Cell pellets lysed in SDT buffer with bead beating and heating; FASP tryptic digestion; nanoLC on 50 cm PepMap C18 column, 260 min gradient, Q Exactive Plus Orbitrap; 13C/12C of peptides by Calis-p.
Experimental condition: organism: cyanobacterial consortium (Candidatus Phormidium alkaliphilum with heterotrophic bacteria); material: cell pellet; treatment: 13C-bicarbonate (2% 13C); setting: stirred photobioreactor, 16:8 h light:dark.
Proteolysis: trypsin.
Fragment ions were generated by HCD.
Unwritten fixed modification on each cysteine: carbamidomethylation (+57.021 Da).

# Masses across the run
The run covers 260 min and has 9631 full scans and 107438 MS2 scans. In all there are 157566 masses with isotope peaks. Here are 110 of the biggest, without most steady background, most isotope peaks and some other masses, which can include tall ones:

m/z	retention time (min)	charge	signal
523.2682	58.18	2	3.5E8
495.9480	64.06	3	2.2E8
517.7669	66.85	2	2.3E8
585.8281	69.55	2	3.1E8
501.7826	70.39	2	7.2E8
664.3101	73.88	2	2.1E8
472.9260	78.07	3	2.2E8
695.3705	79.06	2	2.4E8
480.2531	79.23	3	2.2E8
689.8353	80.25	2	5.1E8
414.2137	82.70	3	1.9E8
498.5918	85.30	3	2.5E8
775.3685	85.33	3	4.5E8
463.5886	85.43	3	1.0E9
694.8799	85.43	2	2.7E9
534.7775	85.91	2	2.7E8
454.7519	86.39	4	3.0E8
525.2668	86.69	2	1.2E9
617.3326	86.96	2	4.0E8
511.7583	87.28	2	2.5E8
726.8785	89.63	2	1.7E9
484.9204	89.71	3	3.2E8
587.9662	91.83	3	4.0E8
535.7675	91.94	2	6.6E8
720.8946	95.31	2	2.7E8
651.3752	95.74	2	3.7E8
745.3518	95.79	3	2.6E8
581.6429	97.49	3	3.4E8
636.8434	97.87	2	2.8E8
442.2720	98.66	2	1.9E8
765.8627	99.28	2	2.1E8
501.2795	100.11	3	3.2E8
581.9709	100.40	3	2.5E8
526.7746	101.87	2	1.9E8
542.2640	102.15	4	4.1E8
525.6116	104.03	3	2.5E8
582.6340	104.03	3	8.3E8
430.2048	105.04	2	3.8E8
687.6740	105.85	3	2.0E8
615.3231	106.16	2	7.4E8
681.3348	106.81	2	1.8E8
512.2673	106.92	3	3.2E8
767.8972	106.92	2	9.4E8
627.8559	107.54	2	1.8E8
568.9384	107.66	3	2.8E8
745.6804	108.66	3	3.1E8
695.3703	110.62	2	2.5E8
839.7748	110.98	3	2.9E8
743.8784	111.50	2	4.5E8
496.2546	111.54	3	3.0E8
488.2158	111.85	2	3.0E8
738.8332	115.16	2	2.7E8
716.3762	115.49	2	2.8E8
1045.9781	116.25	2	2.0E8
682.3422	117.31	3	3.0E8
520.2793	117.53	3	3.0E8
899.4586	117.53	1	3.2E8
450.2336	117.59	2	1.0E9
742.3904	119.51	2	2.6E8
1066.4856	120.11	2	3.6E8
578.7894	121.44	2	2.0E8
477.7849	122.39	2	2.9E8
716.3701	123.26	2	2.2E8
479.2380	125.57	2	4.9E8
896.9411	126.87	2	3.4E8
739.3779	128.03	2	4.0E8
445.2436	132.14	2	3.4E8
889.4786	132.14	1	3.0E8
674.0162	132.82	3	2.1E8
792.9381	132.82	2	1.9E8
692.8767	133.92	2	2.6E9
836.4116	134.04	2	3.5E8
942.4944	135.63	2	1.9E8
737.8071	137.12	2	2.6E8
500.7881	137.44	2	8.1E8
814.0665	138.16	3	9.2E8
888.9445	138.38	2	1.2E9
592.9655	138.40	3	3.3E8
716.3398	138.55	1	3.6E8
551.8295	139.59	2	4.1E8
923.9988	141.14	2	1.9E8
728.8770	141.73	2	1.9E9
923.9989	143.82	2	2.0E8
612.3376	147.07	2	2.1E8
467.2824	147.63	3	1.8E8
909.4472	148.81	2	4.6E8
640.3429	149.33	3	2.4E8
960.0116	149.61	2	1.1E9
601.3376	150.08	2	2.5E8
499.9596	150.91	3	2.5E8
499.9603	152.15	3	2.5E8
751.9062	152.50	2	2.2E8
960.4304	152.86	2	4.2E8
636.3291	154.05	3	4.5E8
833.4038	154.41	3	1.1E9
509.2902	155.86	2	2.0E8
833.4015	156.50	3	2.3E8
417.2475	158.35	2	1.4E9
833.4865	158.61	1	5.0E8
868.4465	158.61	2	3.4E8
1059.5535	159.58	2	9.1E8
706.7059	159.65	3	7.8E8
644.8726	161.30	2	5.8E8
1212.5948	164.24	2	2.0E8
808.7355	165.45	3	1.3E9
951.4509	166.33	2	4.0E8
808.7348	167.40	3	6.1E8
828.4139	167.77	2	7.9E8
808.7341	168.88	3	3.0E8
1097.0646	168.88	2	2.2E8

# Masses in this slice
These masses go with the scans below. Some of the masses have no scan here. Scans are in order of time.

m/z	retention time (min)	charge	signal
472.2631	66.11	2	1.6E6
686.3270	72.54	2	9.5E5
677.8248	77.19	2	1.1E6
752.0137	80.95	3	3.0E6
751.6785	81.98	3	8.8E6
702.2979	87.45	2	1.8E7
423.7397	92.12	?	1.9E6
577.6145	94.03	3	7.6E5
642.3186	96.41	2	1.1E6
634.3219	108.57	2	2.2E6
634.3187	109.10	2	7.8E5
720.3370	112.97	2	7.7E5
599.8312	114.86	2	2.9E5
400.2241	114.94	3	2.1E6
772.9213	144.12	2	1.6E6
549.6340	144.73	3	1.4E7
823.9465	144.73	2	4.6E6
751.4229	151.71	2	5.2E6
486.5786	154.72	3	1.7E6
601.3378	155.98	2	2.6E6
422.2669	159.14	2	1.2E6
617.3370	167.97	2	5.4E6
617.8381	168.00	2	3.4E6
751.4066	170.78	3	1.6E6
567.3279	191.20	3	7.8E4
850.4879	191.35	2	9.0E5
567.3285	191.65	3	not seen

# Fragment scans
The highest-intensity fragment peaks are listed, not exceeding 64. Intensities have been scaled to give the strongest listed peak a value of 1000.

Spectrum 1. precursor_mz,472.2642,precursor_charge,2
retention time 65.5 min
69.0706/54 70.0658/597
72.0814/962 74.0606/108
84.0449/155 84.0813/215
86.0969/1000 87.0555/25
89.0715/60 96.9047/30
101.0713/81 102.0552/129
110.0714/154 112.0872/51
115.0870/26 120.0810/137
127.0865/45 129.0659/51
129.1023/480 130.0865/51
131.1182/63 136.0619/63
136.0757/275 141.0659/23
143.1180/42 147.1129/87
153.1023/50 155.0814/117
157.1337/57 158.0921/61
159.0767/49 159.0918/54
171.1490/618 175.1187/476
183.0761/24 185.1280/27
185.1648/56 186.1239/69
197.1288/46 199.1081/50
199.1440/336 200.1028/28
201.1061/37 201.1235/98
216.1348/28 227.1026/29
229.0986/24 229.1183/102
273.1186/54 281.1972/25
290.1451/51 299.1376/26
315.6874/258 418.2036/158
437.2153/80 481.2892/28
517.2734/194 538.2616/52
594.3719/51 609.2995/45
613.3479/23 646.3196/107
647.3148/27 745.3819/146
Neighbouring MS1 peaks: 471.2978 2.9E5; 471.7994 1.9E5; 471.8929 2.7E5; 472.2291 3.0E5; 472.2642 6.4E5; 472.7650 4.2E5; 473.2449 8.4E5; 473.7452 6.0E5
Candidate: VVVEVGGER (prob. 0.85); another sequence or form (prob. 0.15)
Explained peaks: {"y1 +R": 175.1187, "y4 +GGE": 418.2036, "y5 +V": 517.2734, "y6 +E": 646.3196, "y7 +V": 745.3819, "b2 +VV": 199.1440, "y1-NH3": 158.0921, "a2": 171.1490, "imm V": 72.0814, "imm E-H2O": 84.0449, "imm E": 102.0552, "imm R-NH3": 112.0872}

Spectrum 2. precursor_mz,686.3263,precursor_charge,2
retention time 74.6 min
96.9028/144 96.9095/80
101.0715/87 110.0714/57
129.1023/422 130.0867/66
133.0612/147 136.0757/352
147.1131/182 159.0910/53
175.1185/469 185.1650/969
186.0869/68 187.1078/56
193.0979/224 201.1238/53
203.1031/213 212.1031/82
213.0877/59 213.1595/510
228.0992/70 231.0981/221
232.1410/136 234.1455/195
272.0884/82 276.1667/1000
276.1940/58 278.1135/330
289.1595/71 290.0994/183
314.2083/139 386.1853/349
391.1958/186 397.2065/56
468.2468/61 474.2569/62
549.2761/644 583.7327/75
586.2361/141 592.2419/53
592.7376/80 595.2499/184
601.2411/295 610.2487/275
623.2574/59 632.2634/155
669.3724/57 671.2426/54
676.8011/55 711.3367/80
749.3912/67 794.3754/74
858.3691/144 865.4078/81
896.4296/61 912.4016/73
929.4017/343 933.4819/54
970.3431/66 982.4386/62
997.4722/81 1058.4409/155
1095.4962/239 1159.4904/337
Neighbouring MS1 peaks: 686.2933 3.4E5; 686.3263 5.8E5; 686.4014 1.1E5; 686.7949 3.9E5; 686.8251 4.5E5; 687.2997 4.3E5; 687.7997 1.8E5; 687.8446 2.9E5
Candidate: SGTQTM[Oxidation]TVPYNR selected as M+1 (prob. 0.99)
Explained peaks: {"y1 +R": 175.1185, "y2 +N": 289.1595, "y4 +PY": 549.2761, "y6 +TV": 749.3912, "y7 +M[Oxidation]": 896.4296, "y8 +T": 997.4722, "y8-CH4SO": 933.4819, "b3-H2O": 228.0992, "imm Q": 101.0715, "imm Y": 136.0757}

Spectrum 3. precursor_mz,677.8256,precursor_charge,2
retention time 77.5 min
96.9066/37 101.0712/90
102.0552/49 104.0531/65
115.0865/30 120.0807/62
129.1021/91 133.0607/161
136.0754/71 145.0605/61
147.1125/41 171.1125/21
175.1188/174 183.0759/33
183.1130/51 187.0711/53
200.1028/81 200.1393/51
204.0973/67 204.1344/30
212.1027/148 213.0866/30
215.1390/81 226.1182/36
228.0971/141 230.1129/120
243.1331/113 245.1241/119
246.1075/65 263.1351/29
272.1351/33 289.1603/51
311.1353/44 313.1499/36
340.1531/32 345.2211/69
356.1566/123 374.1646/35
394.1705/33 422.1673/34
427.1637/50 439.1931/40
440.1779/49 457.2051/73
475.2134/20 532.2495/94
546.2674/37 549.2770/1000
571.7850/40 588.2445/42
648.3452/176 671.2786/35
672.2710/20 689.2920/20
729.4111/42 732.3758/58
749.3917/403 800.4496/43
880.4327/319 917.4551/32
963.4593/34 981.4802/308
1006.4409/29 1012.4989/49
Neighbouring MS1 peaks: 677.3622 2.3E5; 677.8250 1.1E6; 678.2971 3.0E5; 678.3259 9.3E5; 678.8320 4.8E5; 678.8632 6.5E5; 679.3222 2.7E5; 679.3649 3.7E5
Candidate: SGTQTMTVPYNR (prob. 0.99)
Explained peaks: {"y1 +R": 175.1188, "y2 +N": 289.1603, "y4 +PY": 549.2770, "y5 +V": 648.3452, "y6 +T": 749.3917, "y7 +M": 880.4327, "y8 +T": 981.4802, "b2 +SG": 145.0605, "b3 +T": 246.1075, "b4 +Q": 374.1646, "b5 +T": 475.2134, "y2-NH3": 272.1351, "y4-NH3": 532.2495, "y9-H2O²⁺": 546.2674, "b3-H2O": 228.0971, "b4-H2O": 356.1566, "b5-H2O": 457.2051, "b6-H2O": 588.2445, "b7-H2O": 689.2920, "int. TQ-H2O": 212.1027, "int. TQ": 230.1129, "imm Q": 101.0712, "imm M": 104.0531, "imm Y": 136.0754}

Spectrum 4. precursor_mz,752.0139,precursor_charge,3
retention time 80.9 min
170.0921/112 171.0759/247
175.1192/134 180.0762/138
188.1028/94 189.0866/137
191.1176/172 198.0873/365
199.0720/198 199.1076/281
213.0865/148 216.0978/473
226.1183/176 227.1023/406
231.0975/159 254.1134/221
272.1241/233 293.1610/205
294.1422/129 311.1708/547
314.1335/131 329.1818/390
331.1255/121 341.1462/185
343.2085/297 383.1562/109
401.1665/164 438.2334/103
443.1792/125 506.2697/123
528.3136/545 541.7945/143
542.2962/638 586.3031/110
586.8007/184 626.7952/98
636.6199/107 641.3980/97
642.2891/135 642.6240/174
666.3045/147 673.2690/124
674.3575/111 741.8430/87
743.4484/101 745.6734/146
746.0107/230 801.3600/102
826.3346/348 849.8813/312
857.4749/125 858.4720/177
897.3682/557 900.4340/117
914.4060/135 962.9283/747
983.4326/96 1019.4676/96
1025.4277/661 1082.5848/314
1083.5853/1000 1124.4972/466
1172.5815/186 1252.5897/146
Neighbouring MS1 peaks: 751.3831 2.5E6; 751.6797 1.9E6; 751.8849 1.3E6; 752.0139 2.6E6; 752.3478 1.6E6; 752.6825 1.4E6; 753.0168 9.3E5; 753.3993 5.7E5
Candidate: QSLPESETEKVQACCYPAR selected as M+1 (prob. 0.99)
Explained peaks: {"y1 +R": 175.1192, "y3 +PA": 343.2085, "y4 +Y": 506.2697, "y5 +C": 666.3045, "y6 +C": 826.3346, "y7 +A": 897.3682, "y8 +Q": 1025.4277, "y9 +V": 1124.4972, "y10 +K": 1252.5897, "y10²⁺": 626.7952, "y12²⁺ +TE": 741.8430, "y14²⁺ +SE": 849.8813, "y15²⁺ +E": 914.4060, "y16²⁺ +P": 962.9283, "y16³⁺": 642.2891, "y17²⁺ +L": 1019.4676, "b2 +QS": 216.0978, "b3 +L": 329.1818, "b2-H2O": 198.0873, "b2-NH3": 199.0720, "b3-H2O": 311.1708, "b9-H2O": 983.4326, "a2": 188.1028, "precursor-H2O³⁺": 745.6734, "precursor-NH3³⁺": 746.0107, "int. PE-CO": 199.1076, "int. ET-H2O": 213.0865, "int. PE": 227.1023, "int. ET": 231.0975, "int. PES": 314.1335, "int. PESE": 443.1792, "int. PESETE": 673.2690, "y16³⁺ iso1": 642.6240}

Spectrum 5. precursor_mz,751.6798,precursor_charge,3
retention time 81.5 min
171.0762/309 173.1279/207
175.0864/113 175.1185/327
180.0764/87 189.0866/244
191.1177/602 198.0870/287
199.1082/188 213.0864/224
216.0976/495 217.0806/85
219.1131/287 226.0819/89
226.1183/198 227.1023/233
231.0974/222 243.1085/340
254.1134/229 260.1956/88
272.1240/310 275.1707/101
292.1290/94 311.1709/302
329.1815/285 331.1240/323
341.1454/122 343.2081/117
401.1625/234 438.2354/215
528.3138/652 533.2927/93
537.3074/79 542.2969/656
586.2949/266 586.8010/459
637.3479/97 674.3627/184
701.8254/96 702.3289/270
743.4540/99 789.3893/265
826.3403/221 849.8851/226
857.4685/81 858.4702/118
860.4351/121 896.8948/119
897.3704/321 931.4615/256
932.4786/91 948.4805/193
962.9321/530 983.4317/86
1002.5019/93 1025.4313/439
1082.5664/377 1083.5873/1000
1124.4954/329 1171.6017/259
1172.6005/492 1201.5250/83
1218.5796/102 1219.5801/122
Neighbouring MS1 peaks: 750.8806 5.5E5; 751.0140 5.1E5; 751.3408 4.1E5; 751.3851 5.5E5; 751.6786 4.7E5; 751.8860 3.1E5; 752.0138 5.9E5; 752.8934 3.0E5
Candidate: QSLPESETEKVQACCYPAR (prob. 0.99)
Explained peaks: {"y1 +R": 175.1185, "y3 +PA": 343.2081, "y6 +CCY": 826.3403, "y7 +A": 897.3704, "y8 +Q": 1025.4313, "y9 +V": 1124.4954, "y14²⁺": 849.8851, "y16²⁺ +PE": 962.9321, "b2 +QS": 216.0976, "b3 +L": 329.1815, "b2-H2O": 198.0870, "b3-H2O": 311.1709, "b9-H2O": 983.4317}

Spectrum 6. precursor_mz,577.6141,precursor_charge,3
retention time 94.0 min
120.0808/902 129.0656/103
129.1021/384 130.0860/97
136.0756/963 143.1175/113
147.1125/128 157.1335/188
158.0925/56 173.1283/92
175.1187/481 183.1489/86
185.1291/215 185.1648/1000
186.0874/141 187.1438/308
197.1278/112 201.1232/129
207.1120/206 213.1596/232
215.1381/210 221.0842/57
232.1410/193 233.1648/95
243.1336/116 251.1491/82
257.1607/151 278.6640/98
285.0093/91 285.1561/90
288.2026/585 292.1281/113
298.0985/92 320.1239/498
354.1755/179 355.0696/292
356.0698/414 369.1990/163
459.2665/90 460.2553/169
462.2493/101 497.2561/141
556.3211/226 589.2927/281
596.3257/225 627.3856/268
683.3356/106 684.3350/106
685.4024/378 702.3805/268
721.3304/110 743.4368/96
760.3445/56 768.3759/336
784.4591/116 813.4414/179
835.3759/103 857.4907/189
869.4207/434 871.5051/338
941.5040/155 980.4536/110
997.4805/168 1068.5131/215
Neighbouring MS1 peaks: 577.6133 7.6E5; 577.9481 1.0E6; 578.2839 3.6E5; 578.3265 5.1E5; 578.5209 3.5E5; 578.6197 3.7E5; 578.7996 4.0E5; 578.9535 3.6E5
Candidate: QHIEETYQIEGDLR (prob. 0.90)
Explained peaks: {"y1 +R": 175.1187, "y2 +L": 288.2026, "y4 +GD": 460.2553, "y5 +E": 589.2927, "y6 +I": 702.3805, "y8²⁺ +YQ": 497.2561, "y1-NH3": 158.0925, "imm Y": 136.0756}

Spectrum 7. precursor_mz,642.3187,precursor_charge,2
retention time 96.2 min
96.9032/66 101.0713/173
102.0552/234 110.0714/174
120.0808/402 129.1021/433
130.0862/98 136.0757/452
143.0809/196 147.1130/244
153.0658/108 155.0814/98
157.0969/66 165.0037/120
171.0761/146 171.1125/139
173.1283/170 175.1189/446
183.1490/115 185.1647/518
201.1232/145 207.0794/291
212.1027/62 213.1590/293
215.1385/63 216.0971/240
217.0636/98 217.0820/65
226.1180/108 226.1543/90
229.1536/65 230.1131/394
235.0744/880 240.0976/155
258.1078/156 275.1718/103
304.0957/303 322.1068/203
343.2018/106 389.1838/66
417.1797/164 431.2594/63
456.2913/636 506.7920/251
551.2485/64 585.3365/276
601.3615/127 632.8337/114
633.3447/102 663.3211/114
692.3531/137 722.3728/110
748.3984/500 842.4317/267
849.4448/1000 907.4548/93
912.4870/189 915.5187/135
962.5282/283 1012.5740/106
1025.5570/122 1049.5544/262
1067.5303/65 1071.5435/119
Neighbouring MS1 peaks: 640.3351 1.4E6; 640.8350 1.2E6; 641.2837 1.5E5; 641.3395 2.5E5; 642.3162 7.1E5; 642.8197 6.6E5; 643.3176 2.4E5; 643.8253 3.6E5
Candidate: M[Oxidation]SSITYEPLAR (prob. 0.99)
Explained peaks: {"y1 +R": 175.1189, "y4 +PLA": 456.2913, "y5 +E": 585.3365, "y6 +Y": 748.3984, "y7 +T": 849.4448, "y8 +I": 962.5282, "y9 +S": 1049.5544, "b2 +M[Oxidation]S": 235.0744, "b3 +S": 322.1068, "b2-CH4SO": 171.0761, "b2-H2O": 217.0636, "b3-CH4SO": 258.1078, "b3-H2O": 304.0957, "b4-H2O": 417.1797, "a2": 207.0794, "int. SI-CO": 173.1283, "int. SI": 201.1232, "int. IT": 215.1385, "imm E": 102.0552, "imm Y": 136.0757}

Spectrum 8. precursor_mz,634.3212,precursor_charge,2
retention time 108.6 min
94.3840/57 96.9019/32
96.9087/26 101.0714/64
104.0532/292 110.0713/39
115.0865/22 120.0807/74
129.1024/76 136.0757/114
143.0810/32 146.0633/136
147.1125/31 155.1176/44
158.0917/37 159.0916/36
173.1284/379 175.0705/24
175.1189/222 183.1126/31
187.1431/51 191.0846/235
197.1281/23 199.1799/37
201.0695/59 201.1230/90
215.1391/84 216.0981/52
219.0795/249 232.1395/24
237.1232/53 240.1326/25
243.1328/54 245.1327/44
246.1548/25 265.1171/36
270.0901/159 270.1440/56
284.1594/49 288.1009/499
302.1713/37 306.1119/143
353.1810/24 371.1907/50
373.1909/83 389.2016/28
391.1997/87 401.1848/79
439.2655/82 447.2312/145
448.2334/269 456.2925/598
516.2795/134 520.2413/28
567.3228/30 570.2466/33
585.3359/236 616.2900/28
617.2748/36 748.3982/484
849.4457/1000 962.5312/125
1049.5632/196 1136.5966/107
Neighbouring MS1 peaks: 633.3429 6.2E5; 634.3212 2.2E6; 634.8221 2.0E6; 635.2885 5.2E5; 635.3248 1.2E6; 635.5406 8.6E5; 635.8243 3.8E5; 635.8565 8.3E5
Against scan 7, the neutral mass is about 16.00 Da lighter. The peaks in common include scan 7's y1, y4, y5, y6, y7, y8 and y9. Moved by the same mass: scan 7's b2 to 219.0795, b3 to 306.1119.
Candidate: MSSITYEPLAR (prob. 0.99)
Explained peaks: {"y1 +R": 175.1189, "y2 +A": 246.1548, "y4 +PL": 456.2925, "y5 +E": 585.3359, "y6 +Y": 748.3982, "y7 +T": 849.4457, "y8 +I": 962.5312, "y9 +S": 1049.5632, "y10 +S": 1136.5966, "b2 +MS": 219.0795, "b3 +S": 306.1119, "b5 +IT": 520.2413, "y1-NH3": 158.0917, "y4-NH3": 439.2655, "y5-H2O": 567.3228, "y9-H2O²⁺": 516.2795, "b2-H2O": 201.0695, "b3-H2O": 288.1009, "b4-H2O": 401.1848, "a2": 191.0846, "int. SI-CO": 173.1284, "int. SS": 175.0705, "int. SI-H2O": 183.1126, "int. IT-CO": 187.1431, "int. IT-H2O": 197.1281, "int. SI": 201.1230, "int. IT": 215.1391, "int. TY-CO": 237.1232, "int. TY": 265.1171, "int. SIT-H2O": 284.1594, "int. SIT": 302.1713, "int. SSIT": 389.2016, "imm M": 104.0532, "imm Y": 136.0757}

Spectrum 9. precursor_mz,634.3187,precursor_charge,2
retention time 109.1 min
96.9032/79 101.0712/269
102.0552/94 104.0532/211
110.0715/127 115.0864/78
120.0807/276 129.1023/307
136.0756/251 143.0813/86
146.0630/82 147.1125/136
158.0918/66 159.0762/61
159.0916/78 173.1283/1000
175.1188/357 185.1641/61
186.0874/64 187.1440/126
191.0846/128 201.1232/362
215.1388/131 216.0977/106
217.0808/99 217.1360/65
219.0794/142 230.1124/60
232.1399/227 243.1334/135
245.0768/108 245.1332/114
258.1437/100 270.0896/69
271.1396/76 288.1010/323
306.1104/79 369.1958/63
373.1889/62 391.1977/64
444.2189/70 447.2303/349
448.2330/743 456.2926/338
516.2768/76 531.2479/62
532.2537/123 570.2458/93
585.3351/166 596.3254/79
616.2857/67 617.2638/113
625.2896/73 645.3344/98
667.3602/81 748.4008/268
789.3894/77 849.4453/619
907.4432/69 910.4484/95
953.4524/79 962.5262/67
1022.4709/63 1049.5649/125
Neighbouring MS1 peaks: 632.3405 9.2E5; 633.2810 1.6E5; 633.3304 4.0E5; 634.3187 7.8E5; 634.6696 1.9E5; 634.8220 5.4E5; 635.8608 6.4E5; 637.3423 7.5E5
The same precursor as scan 8. Recurring here: that scan's b3, y1, y4, y5, y6, y7, y8 and y9.
Candidate: MSSITYEPLAR (prob. 0.99)
Explained peaks: {"y1 +R": 175.1188, "y4 +PLA": 456.2926, "y5 +E": 585.3351, "y6 +Y": 748.4008, "y7 +T": 849.4453, "y8 +I": 962.5262, "y9 +S": 1049.5649, "b2 +MS": 219.0794, "b3 +S": 306.1104, "y1-NH3": 158.0918, "y9-H2O²⁺": 516.2768, "b3-H2O": 288.1010, "a2": 191.0846, "imm E": 102.0552, "imm M": 104.0532, "imm Y": 136.0756}

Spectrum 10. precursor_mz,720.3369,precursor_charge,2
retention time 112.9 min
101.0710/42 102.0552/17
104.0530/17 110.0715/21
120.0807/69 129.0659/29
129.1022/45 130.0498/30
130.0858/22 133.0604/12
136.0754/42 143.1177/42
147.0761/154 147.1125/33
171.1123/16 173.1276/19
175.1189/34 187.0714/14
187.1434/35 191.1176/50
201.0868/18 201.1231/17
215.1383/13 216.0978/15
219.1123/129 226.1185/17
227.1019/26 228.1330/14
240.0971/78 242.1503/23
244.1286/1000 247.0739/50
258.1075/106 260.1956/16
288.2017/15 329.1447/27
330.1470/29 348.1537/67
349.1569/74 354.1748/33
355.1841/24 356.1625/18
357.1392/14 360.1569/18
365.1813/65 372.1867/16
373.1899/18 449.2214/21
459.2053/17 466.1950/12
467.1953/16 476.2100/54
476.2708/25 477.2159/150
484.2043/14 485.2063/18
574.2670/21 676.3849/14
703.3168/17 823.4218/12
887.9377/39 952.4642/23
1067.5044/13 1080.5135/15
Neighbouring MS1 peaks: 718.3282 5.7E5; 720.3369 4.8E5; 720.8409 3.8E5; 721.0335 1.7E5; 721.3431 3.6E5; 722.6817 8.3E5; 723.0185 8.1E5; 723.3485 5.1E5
Candidate: MDLQEM[Oxidation]TVSELK (prob. 0.90)
Explained peaks: {"y1 +K": 147.1125, "y2 +L": 260.1956, "y4 +SE": 476.2708, "y6 +TV": 676.3849, "y7 +M[Oxidation]": 823.4218, "y8 +E": 952.4642, "y9 +Q": 1080.5135, "b2 +MD": 247.0739, "b3 +L": 360.1569, "y1-H2O": 129.1022, "y1-NH3": 130.0858, "imm Q": 101.0710, "imm E": 102.0552, "imm M": 104.0530}

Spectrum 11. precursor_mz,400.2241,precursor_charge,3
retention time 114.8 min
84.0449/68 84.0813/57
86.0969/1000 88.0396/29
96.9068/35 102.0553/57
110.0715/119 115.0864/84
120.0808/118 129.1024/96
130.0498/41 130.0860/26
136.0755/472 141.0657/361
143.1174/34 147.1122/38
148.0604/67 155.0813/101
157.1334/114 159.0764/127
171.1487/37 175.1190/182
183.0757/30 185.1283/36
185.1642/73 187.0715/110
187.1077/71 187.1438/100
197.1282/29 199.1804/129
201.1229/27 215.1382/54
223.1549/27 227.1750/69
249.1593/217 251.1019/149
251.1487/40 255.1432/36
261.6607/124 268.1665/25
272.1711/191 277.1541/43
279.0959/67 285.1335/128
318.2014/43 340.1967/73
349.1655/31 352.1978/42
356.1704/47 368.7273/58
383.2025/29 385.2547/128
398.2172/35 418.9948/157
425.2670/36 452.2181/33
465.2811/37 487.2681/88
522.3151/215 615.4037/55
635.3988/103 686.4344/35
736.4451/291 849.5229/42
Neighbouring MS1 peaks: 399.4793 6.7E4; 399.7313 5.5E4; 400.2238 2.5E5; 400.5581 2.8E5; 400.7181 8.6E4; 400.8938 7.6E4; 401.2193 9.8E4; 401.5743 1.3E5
Candidate: ADYITLHIPR (prob. 0.99)
Explained peaks: {"y1 +R": 175.1190, "y2 +P": 272.1711, "y3 +I": 385.2547, "y4 +H": 522.3151, "y4²⁺": 261.6607, "y5 +L": 635.3988, "y5²⁺": 318.2014, "y6 +T": 736.4451, "y6²⁺": 368.7273, "y7 +I": 849.5229, "y7²⁺": 425.2670, "b2 +AD": 187.0715, "y2-NH3": 255.1432, "a2": 159.0764, "int. IT-CO": 187.1438, "int. IT-H2O": 197.1282, "int. IT": 215.1382, "int. LH-CO": 223.1549, "int. YI-CO": 249.1593, "int. DY-CO": 251.1019, "int. LH": 251.1487, "int. YI": 277.1541, "int. DY": 279.0959, "int. TLH": 352.1978, "int. ITLH": 465.2811, "imm L/I": 86.0969, "imm D": 88.0396, "imm H": 110.0715, "imm Y": 136.0755}

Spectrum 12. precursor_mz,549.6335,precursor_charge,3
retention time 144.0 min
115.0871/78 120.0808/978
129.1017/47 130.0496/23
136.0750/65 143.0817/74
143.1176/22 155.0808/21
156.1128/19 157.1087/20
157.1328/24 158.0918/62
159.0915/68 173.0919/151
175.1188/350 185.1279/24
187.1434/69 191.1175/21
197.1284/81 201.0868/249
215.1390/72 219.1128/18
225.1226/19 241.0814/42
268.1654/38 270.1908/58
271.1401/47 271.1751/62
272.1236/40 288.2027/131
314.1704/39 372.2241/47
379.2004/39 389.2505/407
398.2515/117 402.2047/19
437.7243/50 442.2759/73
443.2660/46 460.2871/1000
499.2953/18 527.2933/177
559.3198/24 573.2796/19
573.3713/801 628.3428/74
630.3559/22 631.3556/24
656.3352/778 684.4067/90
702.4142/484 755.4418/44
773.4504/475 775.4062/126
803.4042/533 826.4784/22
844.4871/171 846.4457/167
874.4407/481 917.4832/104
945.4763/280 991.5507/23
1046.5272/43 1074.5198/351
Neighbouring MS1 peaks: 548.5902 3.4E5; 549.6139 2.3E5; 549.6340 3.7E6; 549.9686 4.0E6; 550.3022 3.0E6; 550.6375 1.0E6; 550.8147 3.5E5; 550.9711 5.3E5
Candidate: RLQEEFAAELATLR (prob. 0.99)
Explained peaks: {"y1 +R": 175.1188, "y2 +L": 288.2027, "y3 +T": 389.2505, "y4 +A": 460.2871, "y5 +L": 573.3713, "y6 +E": 702.4142, "y7 +A": 773.4504, "y8 +A": 844.4871, "y9 +F": 991.5507, "b2 +RL": 270.1908, "b3 +Q": 398.2515, "b4 +E": 527.2933, "b5 +E": 656.3352, "b6 +F": 803.4042, "b6²⁺": 402.2047, "b7 +A": 874.4407, "b7²⁺": 437.7243, "b8 +A": 945.4763, "b9 +E": 1074.5198, "y1-H2O": 157.1087, "y1-NH3": 158.0918, "y2-NH3": 271.1751, "y3-NH3": 372.2241, "y4-H2O": 442.2759, "y6-H2O": 684.4067, "y7-H2O": 755.4418, "y8-H2O": 826.4784, "b3-NH3²⁺": 191.1175, "a4": 499.2953, "a5": 628.3428, "a6": 775.4062, "a7": 846.4457, "a8": 917.4832, "a9": 1046.5272, "int. AA-CO": 115.0871, "int. AA": 143.0817, "int. AT-H2O": 155.0808, "int. LA-CO": 157.1328, "int. AT": 173.0919, "int. LA": 185.1279, "int. TL-CO": 187.1434, "int. TL-H2O": 197.1284, "int. AE": 201.0868, "int. TL": 215.1390, "int. FA": 219.1128, "int. AAE": 272.1236, "int. AEL": 314.1704, "imm F": 120.0808}

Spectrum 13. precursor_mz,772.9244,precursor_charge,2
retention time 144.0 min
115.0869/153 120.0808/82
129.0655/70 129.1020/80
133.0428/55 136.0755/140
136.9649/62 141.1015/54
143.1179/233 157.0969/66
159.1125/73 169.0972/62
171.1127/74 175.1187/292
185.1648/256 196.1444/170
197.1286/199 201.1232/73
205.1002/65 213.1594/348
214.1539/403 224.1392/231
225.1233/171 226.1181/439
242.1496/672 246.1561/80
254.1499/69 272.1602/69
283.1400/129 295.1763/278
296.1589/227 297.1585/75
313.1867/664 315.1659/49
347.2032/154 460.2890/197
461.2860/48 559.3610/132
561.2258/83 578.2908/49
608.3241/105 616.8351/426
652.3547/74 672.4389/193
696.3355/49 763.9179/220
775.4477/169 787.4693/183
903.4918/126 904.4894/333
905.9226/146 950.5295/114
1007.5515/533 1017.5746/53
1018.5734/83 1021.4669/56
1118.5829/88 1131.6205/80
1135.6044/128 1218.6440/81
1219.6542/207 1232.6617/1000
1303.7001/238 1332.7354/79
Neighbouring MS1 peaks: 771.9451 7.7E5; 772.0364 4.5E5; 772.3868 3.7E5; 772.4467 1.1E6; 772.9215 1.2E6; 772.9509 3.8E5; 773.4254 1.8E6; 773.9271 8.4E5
Candidate: QLAPQGYDLVLTAR (prob. 0.99)
Explained peaks: {"y1 +R": 175.1187, "y2 +A": 246.1561, "y3 +T": 347.2032, "y4 +L": 460.2890, "y5 +V": 559.3610, "y6 +L": 672.4389, "y7 +D": 787.4693, "y8 +Y": 950.5295, "y9 +G": 1007.5515, "y10 +Q": 1135.6044, "y11 +P": 1232.6617, "y11²⁺": 616.8351, "y12 +A": 1303.7001, "y12²⁺": 652.3547, "b2 +QL": 242.1496, "b3 +A": 313.1867, "y10-NH3": 1118.5829, "y11-NH3²⁺": 608.3241, "b2-H2O": 224.1392, "b2-NH3": 225.1233, "b3-H2O": 295.1763, "b3-NH3": 296.1589, "b6-NH3": 578.2908, "a2": 214.1539, "precursor-H2O²⁺": 763.9179, "int. AP-CO": 141.1015, "int. AP": 169.0972, "int. LV-CO": 185.1648, "int. LV": 213.1594, "int. PQ": 226.1181, "int. PQG": 283.1400, "int. PQGYD": 561.2258, "imm Y": 136.0755}

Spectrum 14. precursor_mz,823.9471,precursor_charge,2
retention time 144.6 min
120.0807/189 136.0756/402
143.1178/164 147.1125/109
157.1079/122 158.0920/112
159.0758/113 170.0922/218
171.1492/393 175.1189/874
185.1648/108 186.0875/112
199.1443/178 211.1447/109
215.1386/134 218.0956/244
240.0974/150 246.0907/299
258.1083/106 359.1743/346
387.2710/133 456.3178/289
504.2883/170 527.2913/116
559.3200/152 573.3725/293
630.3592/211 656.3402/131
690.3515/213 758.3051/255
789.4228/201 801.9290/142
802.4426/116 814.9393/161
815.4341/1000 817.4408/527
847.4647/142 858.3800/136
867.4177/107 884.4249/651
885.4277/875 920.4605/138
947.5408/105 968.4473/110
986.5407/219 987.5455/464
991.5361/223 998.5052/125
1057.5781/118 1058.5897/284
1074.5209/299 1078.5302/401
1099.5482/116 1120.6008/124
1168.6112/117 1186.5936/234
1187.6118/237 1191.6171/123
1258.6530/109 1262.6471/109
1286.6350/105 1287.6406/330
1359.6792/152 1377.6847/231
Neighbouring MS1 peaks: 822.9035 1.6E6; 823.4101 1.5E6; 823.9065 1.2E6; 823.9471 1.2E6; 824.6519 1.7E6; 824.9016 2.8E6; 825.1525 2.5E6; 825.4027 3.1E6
The same neutral mass as scan 12, in a different charge state. Recurring here: scan 12's b4, b5, b9, y1 and y5.
Candidate: RLQEEFAAELATLR (prob. 0.99)
Explained peaks: {"y1 +R": 175.1189, "y5": 573.3725, "y10": 1120.6008, "y12 +QE": 1377.6847, "b4": 527.2913, "b5 +E": 656.3402, "b9": 1074.5209, "b10 +L": 1187.6118, "b11 +A": 1258.6530, "b12 +T": 1359.6792, "y1-H2O": 157.1079, "y1-NH3": 158.0920, "precursor-H2O²⁺": 814.9393, "precursor-NH3²⁺": 815.4341, "imm F": 120.0807}
Likely also present: AGTGGDEAGIWAGDLVR (2+), giving y3 387.2710, y5 559.3200, y6 630.3592, y9 986.5407, y10 1057.5781

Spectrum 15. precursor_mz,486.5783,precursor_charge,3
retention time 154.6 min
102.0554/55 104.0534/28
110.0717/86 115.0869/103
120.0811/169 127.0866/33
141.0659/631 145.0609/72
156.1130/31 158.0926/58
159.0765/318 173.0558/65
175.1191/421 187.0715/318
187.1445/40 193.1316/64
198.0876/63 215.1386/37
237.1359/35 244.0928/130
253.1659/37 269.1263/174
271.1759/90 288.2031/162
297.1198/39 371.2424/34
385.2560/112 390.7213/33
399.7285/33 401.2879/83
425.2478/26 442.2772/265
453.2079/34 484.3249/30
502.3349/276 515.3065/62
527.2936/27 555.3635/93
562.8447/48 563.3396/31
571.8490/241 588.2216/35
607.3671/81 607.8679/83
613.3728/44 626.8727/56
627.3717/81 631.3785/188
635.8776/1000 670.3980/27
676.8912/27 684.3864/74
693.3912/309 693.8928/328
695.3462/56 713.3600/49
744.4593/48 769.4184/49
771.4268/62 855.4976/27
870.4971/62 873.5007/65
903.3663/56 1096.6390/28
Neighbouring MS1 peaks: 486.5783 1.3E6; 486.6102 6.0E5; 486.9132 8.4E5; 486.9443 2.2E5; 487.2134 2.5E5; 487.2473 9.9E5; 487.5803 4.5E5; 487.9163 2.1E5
Candidate: N[Deamidated]GFMHVTDLGPLR (prob. 0.98)
Explained peaks: {"y1 +R": 175.1191, "y2 +L": 288.2031, "y3 +P": 385.2560, "y3²⁺": 193.1316, "y4 +G": 442.2772, "y5 +L": 555.3635, "y8 +VTD": 870.4971, "b2 +N[Deamidated]G": 173.0558, "b5 +FMH": 588.2216, "b8 +VTD": 903.3663, "y1-NH3": 158.0926, "y2-NH3": 271.1759, "y4-NH3": 425.2478, "a2": 145.0609, "int. HVTD": 453.2079, "imm M": 104.0534, "imm H": 110.0717, "imm F": 120.0811}

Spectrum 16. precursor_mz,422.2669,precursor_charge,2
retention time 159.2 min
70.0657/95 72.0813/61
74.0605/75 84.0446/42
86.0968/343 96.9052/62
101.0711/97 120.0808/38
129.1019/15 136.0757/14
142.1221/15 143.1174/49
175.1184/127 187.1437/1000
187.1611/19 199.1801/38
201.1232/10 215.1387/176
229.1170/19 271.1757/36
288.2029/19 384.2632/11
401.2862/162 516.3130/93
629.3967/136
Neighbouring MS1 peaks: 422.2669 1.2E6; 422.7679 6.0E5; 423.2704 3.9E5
Candidate: TLLDILR (prob. 0.99)
Explained peaks: {"y1 +R": 175.1184, "y2 +L": 288.2029, "y3 +I": 401.2862, "y4 +D": 516.3130, "y5 +L": 629.3967, "b2 +TL": 215.1387, "y2-NH3": 271.1757, "y3-NH3": 384.2632, "a1": 74.0605, "a2": 187.1437, "int. LD-CO": 201.1232, "int. LD": 229.1170, "imm L/I": 86.0968}

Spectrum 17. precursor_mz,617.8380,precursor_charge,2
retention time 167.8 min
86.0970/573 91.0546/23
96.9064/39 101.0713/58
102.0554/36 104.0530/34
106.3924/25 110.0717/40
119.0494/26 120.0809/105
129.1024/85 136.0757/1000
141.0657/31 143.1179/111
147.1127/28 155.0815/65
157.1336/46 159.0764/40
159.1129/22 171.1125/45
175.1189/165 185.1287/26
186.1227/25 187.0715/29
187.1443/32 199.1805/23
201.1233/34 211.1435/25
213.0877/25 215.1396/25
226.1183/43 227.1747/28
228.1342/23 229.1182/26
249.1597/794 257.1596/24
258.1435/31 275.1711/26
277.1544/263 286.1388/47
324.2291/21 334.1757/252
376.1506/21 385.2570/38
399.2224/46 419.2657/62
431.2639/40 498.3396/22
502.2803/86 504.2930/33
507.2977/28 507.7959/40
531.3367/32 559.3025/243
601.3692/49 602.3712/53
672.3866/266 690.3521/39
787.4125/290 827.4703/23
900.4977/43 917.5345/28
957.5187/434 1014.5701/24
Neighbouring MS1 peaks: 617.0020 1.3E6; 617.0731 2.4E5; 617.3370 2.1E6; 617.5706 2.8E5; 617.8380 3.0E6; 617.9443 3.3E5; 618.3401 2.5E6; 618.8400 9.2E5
Candidate: YLGIDLGPMVR selected as M+1 (prob. 0.99)
Explained peaks: {"y1 +R": 175.1189, "y4 +PMV": 502.2803, "y5 +G": 559.3025, "y6 +L": 672.3866, "y7 +D": 787.4125, "y8 +I": 900.4977, "y9 +G": 957.5187, "b2 +YL": 277.1544, "b3 +G": 334.1757, "y2-NH3": 257.1596, "a2": 249.1597, "int. LG-CO": 143.1179, "int. GP": 155.0815, "int. LG": 171.1125, "int. ID-CO": 201.1233, "int. ID": 229.1182, "int. GID": 286.1388, "int. LGID": 399.2224, "imm L/I": 86.0970, "imm M": 104.0530, "imm Y": 136.0757}

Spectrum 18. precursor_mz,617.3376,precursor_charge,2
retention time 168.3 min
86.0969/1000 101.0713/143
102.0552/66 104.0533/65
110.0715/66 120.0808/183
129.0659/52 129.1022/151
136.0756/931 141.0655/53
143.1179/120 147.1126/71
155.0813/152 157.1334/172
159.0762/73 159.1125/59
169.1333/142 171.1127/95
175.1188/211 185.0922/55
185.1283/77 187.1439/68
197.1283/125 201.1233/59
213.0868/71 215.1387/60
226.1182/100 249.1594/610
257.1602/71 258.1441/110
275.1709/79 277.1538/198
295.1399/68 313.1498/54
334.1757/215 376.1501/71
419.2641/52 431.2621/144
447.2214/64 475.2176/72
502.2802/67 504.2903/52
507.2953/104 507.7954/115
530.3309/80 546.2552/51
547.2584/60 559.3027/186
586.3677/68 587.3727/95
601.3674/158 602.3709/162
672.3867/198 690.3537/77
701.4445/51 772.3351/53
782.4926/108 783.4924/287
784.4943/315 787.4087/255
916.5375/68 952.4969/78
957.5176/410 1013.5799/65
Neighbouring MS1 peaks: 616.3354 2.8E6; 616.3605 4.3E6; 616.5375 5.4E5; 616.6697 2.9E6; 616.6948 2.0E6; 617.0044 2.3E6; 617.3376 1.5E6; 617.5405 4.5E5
Candidate: YLGIDLGPMVR (prob. 0.99)
Explained peaks: {"y1 +R": 175.1188, "y4 +PMV": 502.2802, "y5 +G": 559.3027, "y6 +L": 672.3867, "y7 +D": 787.4087, "y9 +GI": 957.5176, "b2 +YL": 277.1538, "b3 +G": 334.1757, "y2-NH3": 257.1602, "a2": 249.1594, "int. LG-CO": 143.1179, "int. GP": 155.0813, "int. LG": 171.1127, "imm L/I": 86.0969, "imm M": 104.0533, "imm Y": 136.0756}

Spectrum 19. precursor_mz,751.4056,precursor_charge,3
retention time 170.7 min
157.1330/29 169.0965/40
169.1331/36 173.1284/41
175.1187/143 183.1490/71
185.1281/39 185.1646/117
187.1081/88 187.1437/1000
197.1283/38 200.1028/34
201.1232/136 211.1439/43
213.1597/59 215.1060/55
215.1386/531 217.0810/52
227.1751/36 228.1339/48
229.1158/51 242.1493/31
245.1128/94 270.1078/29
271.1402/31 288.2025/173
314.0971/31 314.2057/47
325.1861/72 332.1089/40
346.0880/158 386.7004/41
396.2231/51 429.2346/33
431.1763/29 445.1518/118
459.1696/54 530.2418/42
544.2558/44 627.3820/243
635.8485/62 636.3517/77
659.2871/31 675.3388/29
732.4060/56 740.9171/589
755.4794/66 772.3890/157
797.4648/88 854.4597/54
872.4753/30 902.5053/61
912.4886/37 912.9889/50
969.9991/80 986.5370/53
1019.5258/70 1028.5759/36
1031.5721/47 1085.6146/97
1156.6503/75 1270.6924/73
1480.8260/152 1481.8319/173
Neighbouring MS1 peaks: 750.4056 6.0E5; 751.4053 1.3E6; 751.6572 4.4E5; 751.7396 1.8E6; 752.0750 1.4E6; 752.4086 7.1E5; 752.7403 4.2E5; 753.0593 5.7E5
Candidate: TLVDDDIPLNAGCLKPLEIR (prob. 0.99)
Explained peaks: {"y1 +R": 175.1187, "y2 +I": 288.2025, "y5 +PLE": 627.3820, "y6 +K": 755.4794, "y9 +GCL": 1085.6146, "y10 +A": 1156.6503, "y11 +N": 1270.6924, "y11²⁺": 635.8485, "y13 +PL": 1480.8260, "y13²⁺": 740.9171, "y14²⁺ +I": 797.4648, "y16²⁺ +DD": 912.4886, "y17²⁺ +D": 969.9991, "y18²⁺ +V": 1019.5258, "b2 +TL": 215.1386, "b3 +V": 314.2057, "b4 +D": 429.2346, "b5 +D": 544.2558, "b6 +D": 659.2871, "y13-NH3²⁺": 732.4060, "b2-H2O": 197.1283, "a2": 187.1437, "int. IP-CO": 183.1490, "int. LV-CO": 185.1646, "int. DI-CO": 201.1232, "int. IP": 211.1439, "int. LV": 213.1597, "int. LN": 228.1339, "int. DI": 229.1158, "int. PLN": 325.1861, "int. DDD": 346.0880, "int. PLNA": 396.2231, "int. DDDI": 459.1696, "y11²⁺ iso1": 636.3517, "y16²⁺ iso1": 912.9889, "y13 iso1": 1481.8319}

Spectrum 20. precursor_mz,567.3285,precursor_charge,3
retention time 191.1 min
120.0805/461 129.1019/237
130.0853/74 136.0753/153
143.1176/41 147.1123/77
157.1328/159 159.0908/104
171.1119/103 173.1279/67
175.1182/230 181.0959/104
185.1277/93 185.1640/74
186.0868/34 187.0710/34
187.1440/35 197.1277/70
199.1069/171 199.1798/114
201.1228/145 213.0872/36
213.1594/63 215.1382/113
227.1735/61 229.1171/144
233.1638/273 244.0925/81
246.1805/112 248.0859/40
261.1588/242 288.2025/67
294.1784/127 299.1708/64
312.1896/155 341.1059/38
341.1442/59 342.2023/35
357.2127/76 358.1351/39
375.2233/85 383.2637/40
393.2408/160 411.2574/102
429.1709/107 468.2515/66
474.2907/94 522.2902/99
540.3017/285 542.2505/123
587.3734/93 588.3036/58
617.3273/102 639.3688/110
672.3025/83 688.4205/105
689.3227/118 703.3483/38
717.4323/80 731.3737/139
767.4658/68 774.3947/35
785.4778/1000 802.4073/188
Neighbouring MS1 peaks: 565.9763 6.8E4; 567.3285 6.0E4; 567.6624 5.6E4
Candidate: LFIDQNAIPTLVEVK (prob. 0.99)
Explained peaks: {"y1 +K": 147.1123, "y2 +V": 246.1805, "y3 +E": 375.2233, "y4 +V": 474.2907, "y5 +L": 587.3734, "y6 +T": 688.4205, "y7 +P": 785.4778, "y7²⁺": 393.2408, "b2 +LF": 261.1588, "b5 +IDQ": 617.3273, "b6 +N": 731.3737, "b7 +A": 802.4073, "y1-H2O": 129.1019, "y1-NH3": 130.0853, "y3-H2O": 357.2127, "y7-H2O": 767.4658, "a2": 233.1638, "int. AI-CO": 157.1328, "int. PT-CO": 171.1119, "int. PT-H2O": 181.0959, "int. AI": 185.1277, "int. LV-CO": 185.1640, "int. NA": 186.0868, "int. TL-CO": 187.1440, "int. TL-H2O": 197.1277, "int. PT": 199.1069, "int. ID-CO": 201.1228, "int. LV": 213.1594, "int. TL": 215.1382, "int. ID": 229.1171, "int. DQ": 244.0925, "int. IPT-H2O": 294.1784, "int. NAI": 299.1708, "int. IPT": 312.1896, "int. LVE": 342.2023, "int. DQN": 358.1351, "int. PTLV": 411.2574, "int. DQNA": 429.1709, "int. PTLVE": 540.3017, "int. PTLVEV": 639.3688, "imm F": 120.0805}

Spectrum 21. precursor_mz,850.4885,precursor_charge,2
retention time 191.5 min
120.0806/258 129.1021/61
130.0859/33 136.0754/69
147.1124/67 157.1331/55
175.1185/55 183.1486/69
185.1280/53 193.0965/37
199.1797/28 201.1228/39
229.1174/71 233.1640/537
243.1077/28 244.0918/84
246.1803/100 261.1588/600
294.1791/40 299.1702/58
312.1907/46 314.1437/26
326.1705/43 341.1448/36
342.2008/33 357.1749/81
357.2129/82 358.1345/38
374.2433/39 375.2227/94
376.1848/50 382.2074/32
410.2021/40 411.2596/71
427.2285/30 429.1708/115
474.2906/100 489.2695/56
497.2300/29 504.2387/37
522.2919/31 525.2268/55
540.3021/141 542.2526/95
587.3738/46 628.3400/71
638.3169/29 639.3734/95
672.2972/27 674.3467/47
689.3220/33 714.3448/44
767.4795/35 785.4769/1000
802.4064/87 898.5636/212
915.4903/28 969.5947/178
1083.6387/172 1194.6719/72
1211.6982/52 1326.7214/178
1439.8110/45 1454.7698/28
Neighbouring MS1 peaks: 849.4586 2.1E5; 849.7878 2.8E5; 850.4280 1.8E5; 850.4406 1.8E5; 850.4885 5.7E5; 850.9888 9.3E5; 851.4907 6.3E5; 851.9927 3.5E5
Same neutral mass as scan 20, in a different charge state and at about the same time. Shared peaks include that scan's b2, b7, y1, y2, y3, y4, y5 and y7.
Candidate: LFIDQNAIPTLVEVK (prob. 0.99)
Explained peaks: {"y1 +K": 147.1124, "y2 +V": 246.1803, "y3 +E": 375.2227, "y4 +V": 474.2906, "y5 +L": 587.3738, "y7 +PT": 785.4769, "y8 +I": 898.5636, "y9 +A": 969.5947, "y10 +N": 1083.6387, "y11 +Q": 1211.6982, "y12 +D": 1326.7214, "y13 +I": 1439.8110, "b2 +LF": 261.1588, "b3 +I": 374.2433, "b4 +D": 489.2695, "b7 +QNA": 802.4064, "b8 +I": 915.4903, "y1-H2O": 129.1021, "y1-NH3": 130.0859, "y3-H2O": 357.2129, "y11-NH3": 1194.6719, "b6-NH3": 714.3448, "a2": 233.1640, "int. AI-CO": 157.1331, "int. AI": 185.1280, "int. ID-CO": 201.1228, "int. ID": 229.1174, "int. QN": 243.1077, "int. DQ": 244.0918, "int. IPT-H2O": 294.1791, "int. NAI": 299.1702, "int. IPT": 312.1907, "int. QNA": 314.1437, "int. LVE": 342.2008, "int. IDQ": 357.1749, "int. DQN": 358.1345, "int. FID": 376.1848, "int. PTLV": 411.2596, "int. QNAI": 427.2285, "int. DQNA": 429.1708, "int. PTLVE": 540.3021, "int. PTLVEV": 639.3734, "imm F": 120.0806}

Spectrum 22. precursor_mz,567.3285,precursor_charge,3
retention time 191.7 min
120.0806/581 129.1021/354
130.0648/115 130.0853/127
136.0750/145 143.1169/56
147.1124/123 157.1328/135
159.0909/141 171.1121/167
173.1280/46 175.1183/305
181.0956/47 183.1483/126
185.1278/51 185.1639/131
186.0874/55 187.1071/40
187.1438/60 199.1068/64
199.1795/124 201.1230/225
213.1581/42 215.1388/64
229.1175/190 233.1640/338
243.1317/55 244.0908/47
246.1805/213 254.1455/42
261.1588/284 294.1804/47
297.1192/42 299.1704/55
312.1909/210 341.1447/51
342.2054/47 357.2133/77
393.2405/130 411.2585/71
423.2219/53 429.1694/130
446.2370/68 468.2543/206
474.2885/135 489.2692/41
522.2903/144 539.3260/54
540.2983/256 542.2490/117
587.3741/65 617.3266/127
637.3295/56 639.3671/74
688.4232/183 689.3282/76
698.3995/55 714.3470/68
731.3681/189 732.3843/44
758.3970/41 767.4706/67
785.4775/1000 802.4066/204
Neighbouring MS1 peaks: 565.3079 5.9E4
Same precursor as scan 20. The peaks in common include that scan's b7, y1, y2, y4, y5, y6, y7 and y7²⁺.
Candidate: LFIDQNAIPTLVEVK (prob. 0.99)
Explained peaks: {"y1 +K": 147.1124, "y2 +V": 246.1805, "y4 +VE": 474.2885, "y5 +L": 587.3741, "y6 +T": 688.4232, "y7 +P": 785.4775, "y7²⁺": 393.2405, "b2 +LF": 261.1588, "b4 +ID": 489.2692, "b5 +Q": 617.3266, "b6 +N": 731.3681, "b7 +A": 802.4066, "y1-H2O": 129.1021, "y1-NH3": 130.0853, "y3-H2O": 357.2133, "y7-H2O": 767.4706, "b6-NH3": 714.3470, "a2": 233.1640, "int. AI-CO": 157.1328, "int. PT-CO": 171.1121, "int. PT-H2O": 181.0956, "int. AI": 185.1278, "int. LV-CO": 185.1639, "int. NA": 186.0874, "int. TL-CO": 187.1438, "int. PT": 199.1068, "int. ID-CO": 201.1230, "int. LV": 213.1581, "int. TL": 215.1388, "int. ID": 229.1175, "int. DQ": 244.0908, "int. IPT-H2O": 294.1804, "int. NAI": 299.1704, "int. IPT": 312.1909, "int. PTLV": 411.2585, "int. DQNA": 429.1694, "int. PTLVE": 540.2983, "int. PTLVEV": 639.3671, "imm F": 120.0806}

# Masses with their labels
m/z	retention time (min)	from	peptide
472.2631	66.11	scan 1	VVVEVGGER
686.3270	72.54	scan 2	SGTQTM[Oxidation]TVPYNR selected as M+1
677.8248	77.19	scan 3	SGTQTMTVPYNR
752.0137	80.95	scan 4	QSLPESETEKVQACCYPAR selected as M+1
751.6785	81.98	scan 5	QSLPESETEKVQACCYPAR
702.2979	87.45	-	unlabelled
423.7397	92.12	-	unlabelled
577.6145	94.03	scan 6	QHIEETYQIEGDLR
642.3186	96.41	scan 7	M[Oxidation]SSITYEPLAR
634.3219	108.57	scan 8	MSSITYEPLAR
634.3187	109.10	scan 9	MSSITYEPLAR
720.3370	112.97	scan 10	MDLQEM[Oxidation]TVSELK
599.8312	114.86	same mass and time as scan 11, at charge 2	ADYITLHIPR
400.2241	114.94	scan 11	ADYITLHIPR
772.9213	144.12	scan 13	QLAPQGYDLVLTAR
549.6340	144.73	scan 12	RLQEEFAAELATLR
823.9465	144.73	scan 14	RLQEEFAAELATLR
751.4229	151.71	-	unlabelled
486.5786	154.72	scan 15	N[Deamidated]GFMHVTDLGPLR
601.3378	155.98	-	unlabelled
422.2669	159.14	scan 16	TLLDILR
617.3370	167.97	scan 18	YLGIDLGPMVR
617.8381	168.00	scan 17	YLGIDLGPMVR selected as M+1
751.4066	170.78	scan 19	TLVDDDIPLNAGCLKPLEIR
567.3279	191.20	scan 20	LFIDQNAIPTLVEVK
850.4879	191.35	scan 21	LFIDQNAIPTLVEVK
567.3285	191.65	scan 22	LFIDQNAIPTLVEVK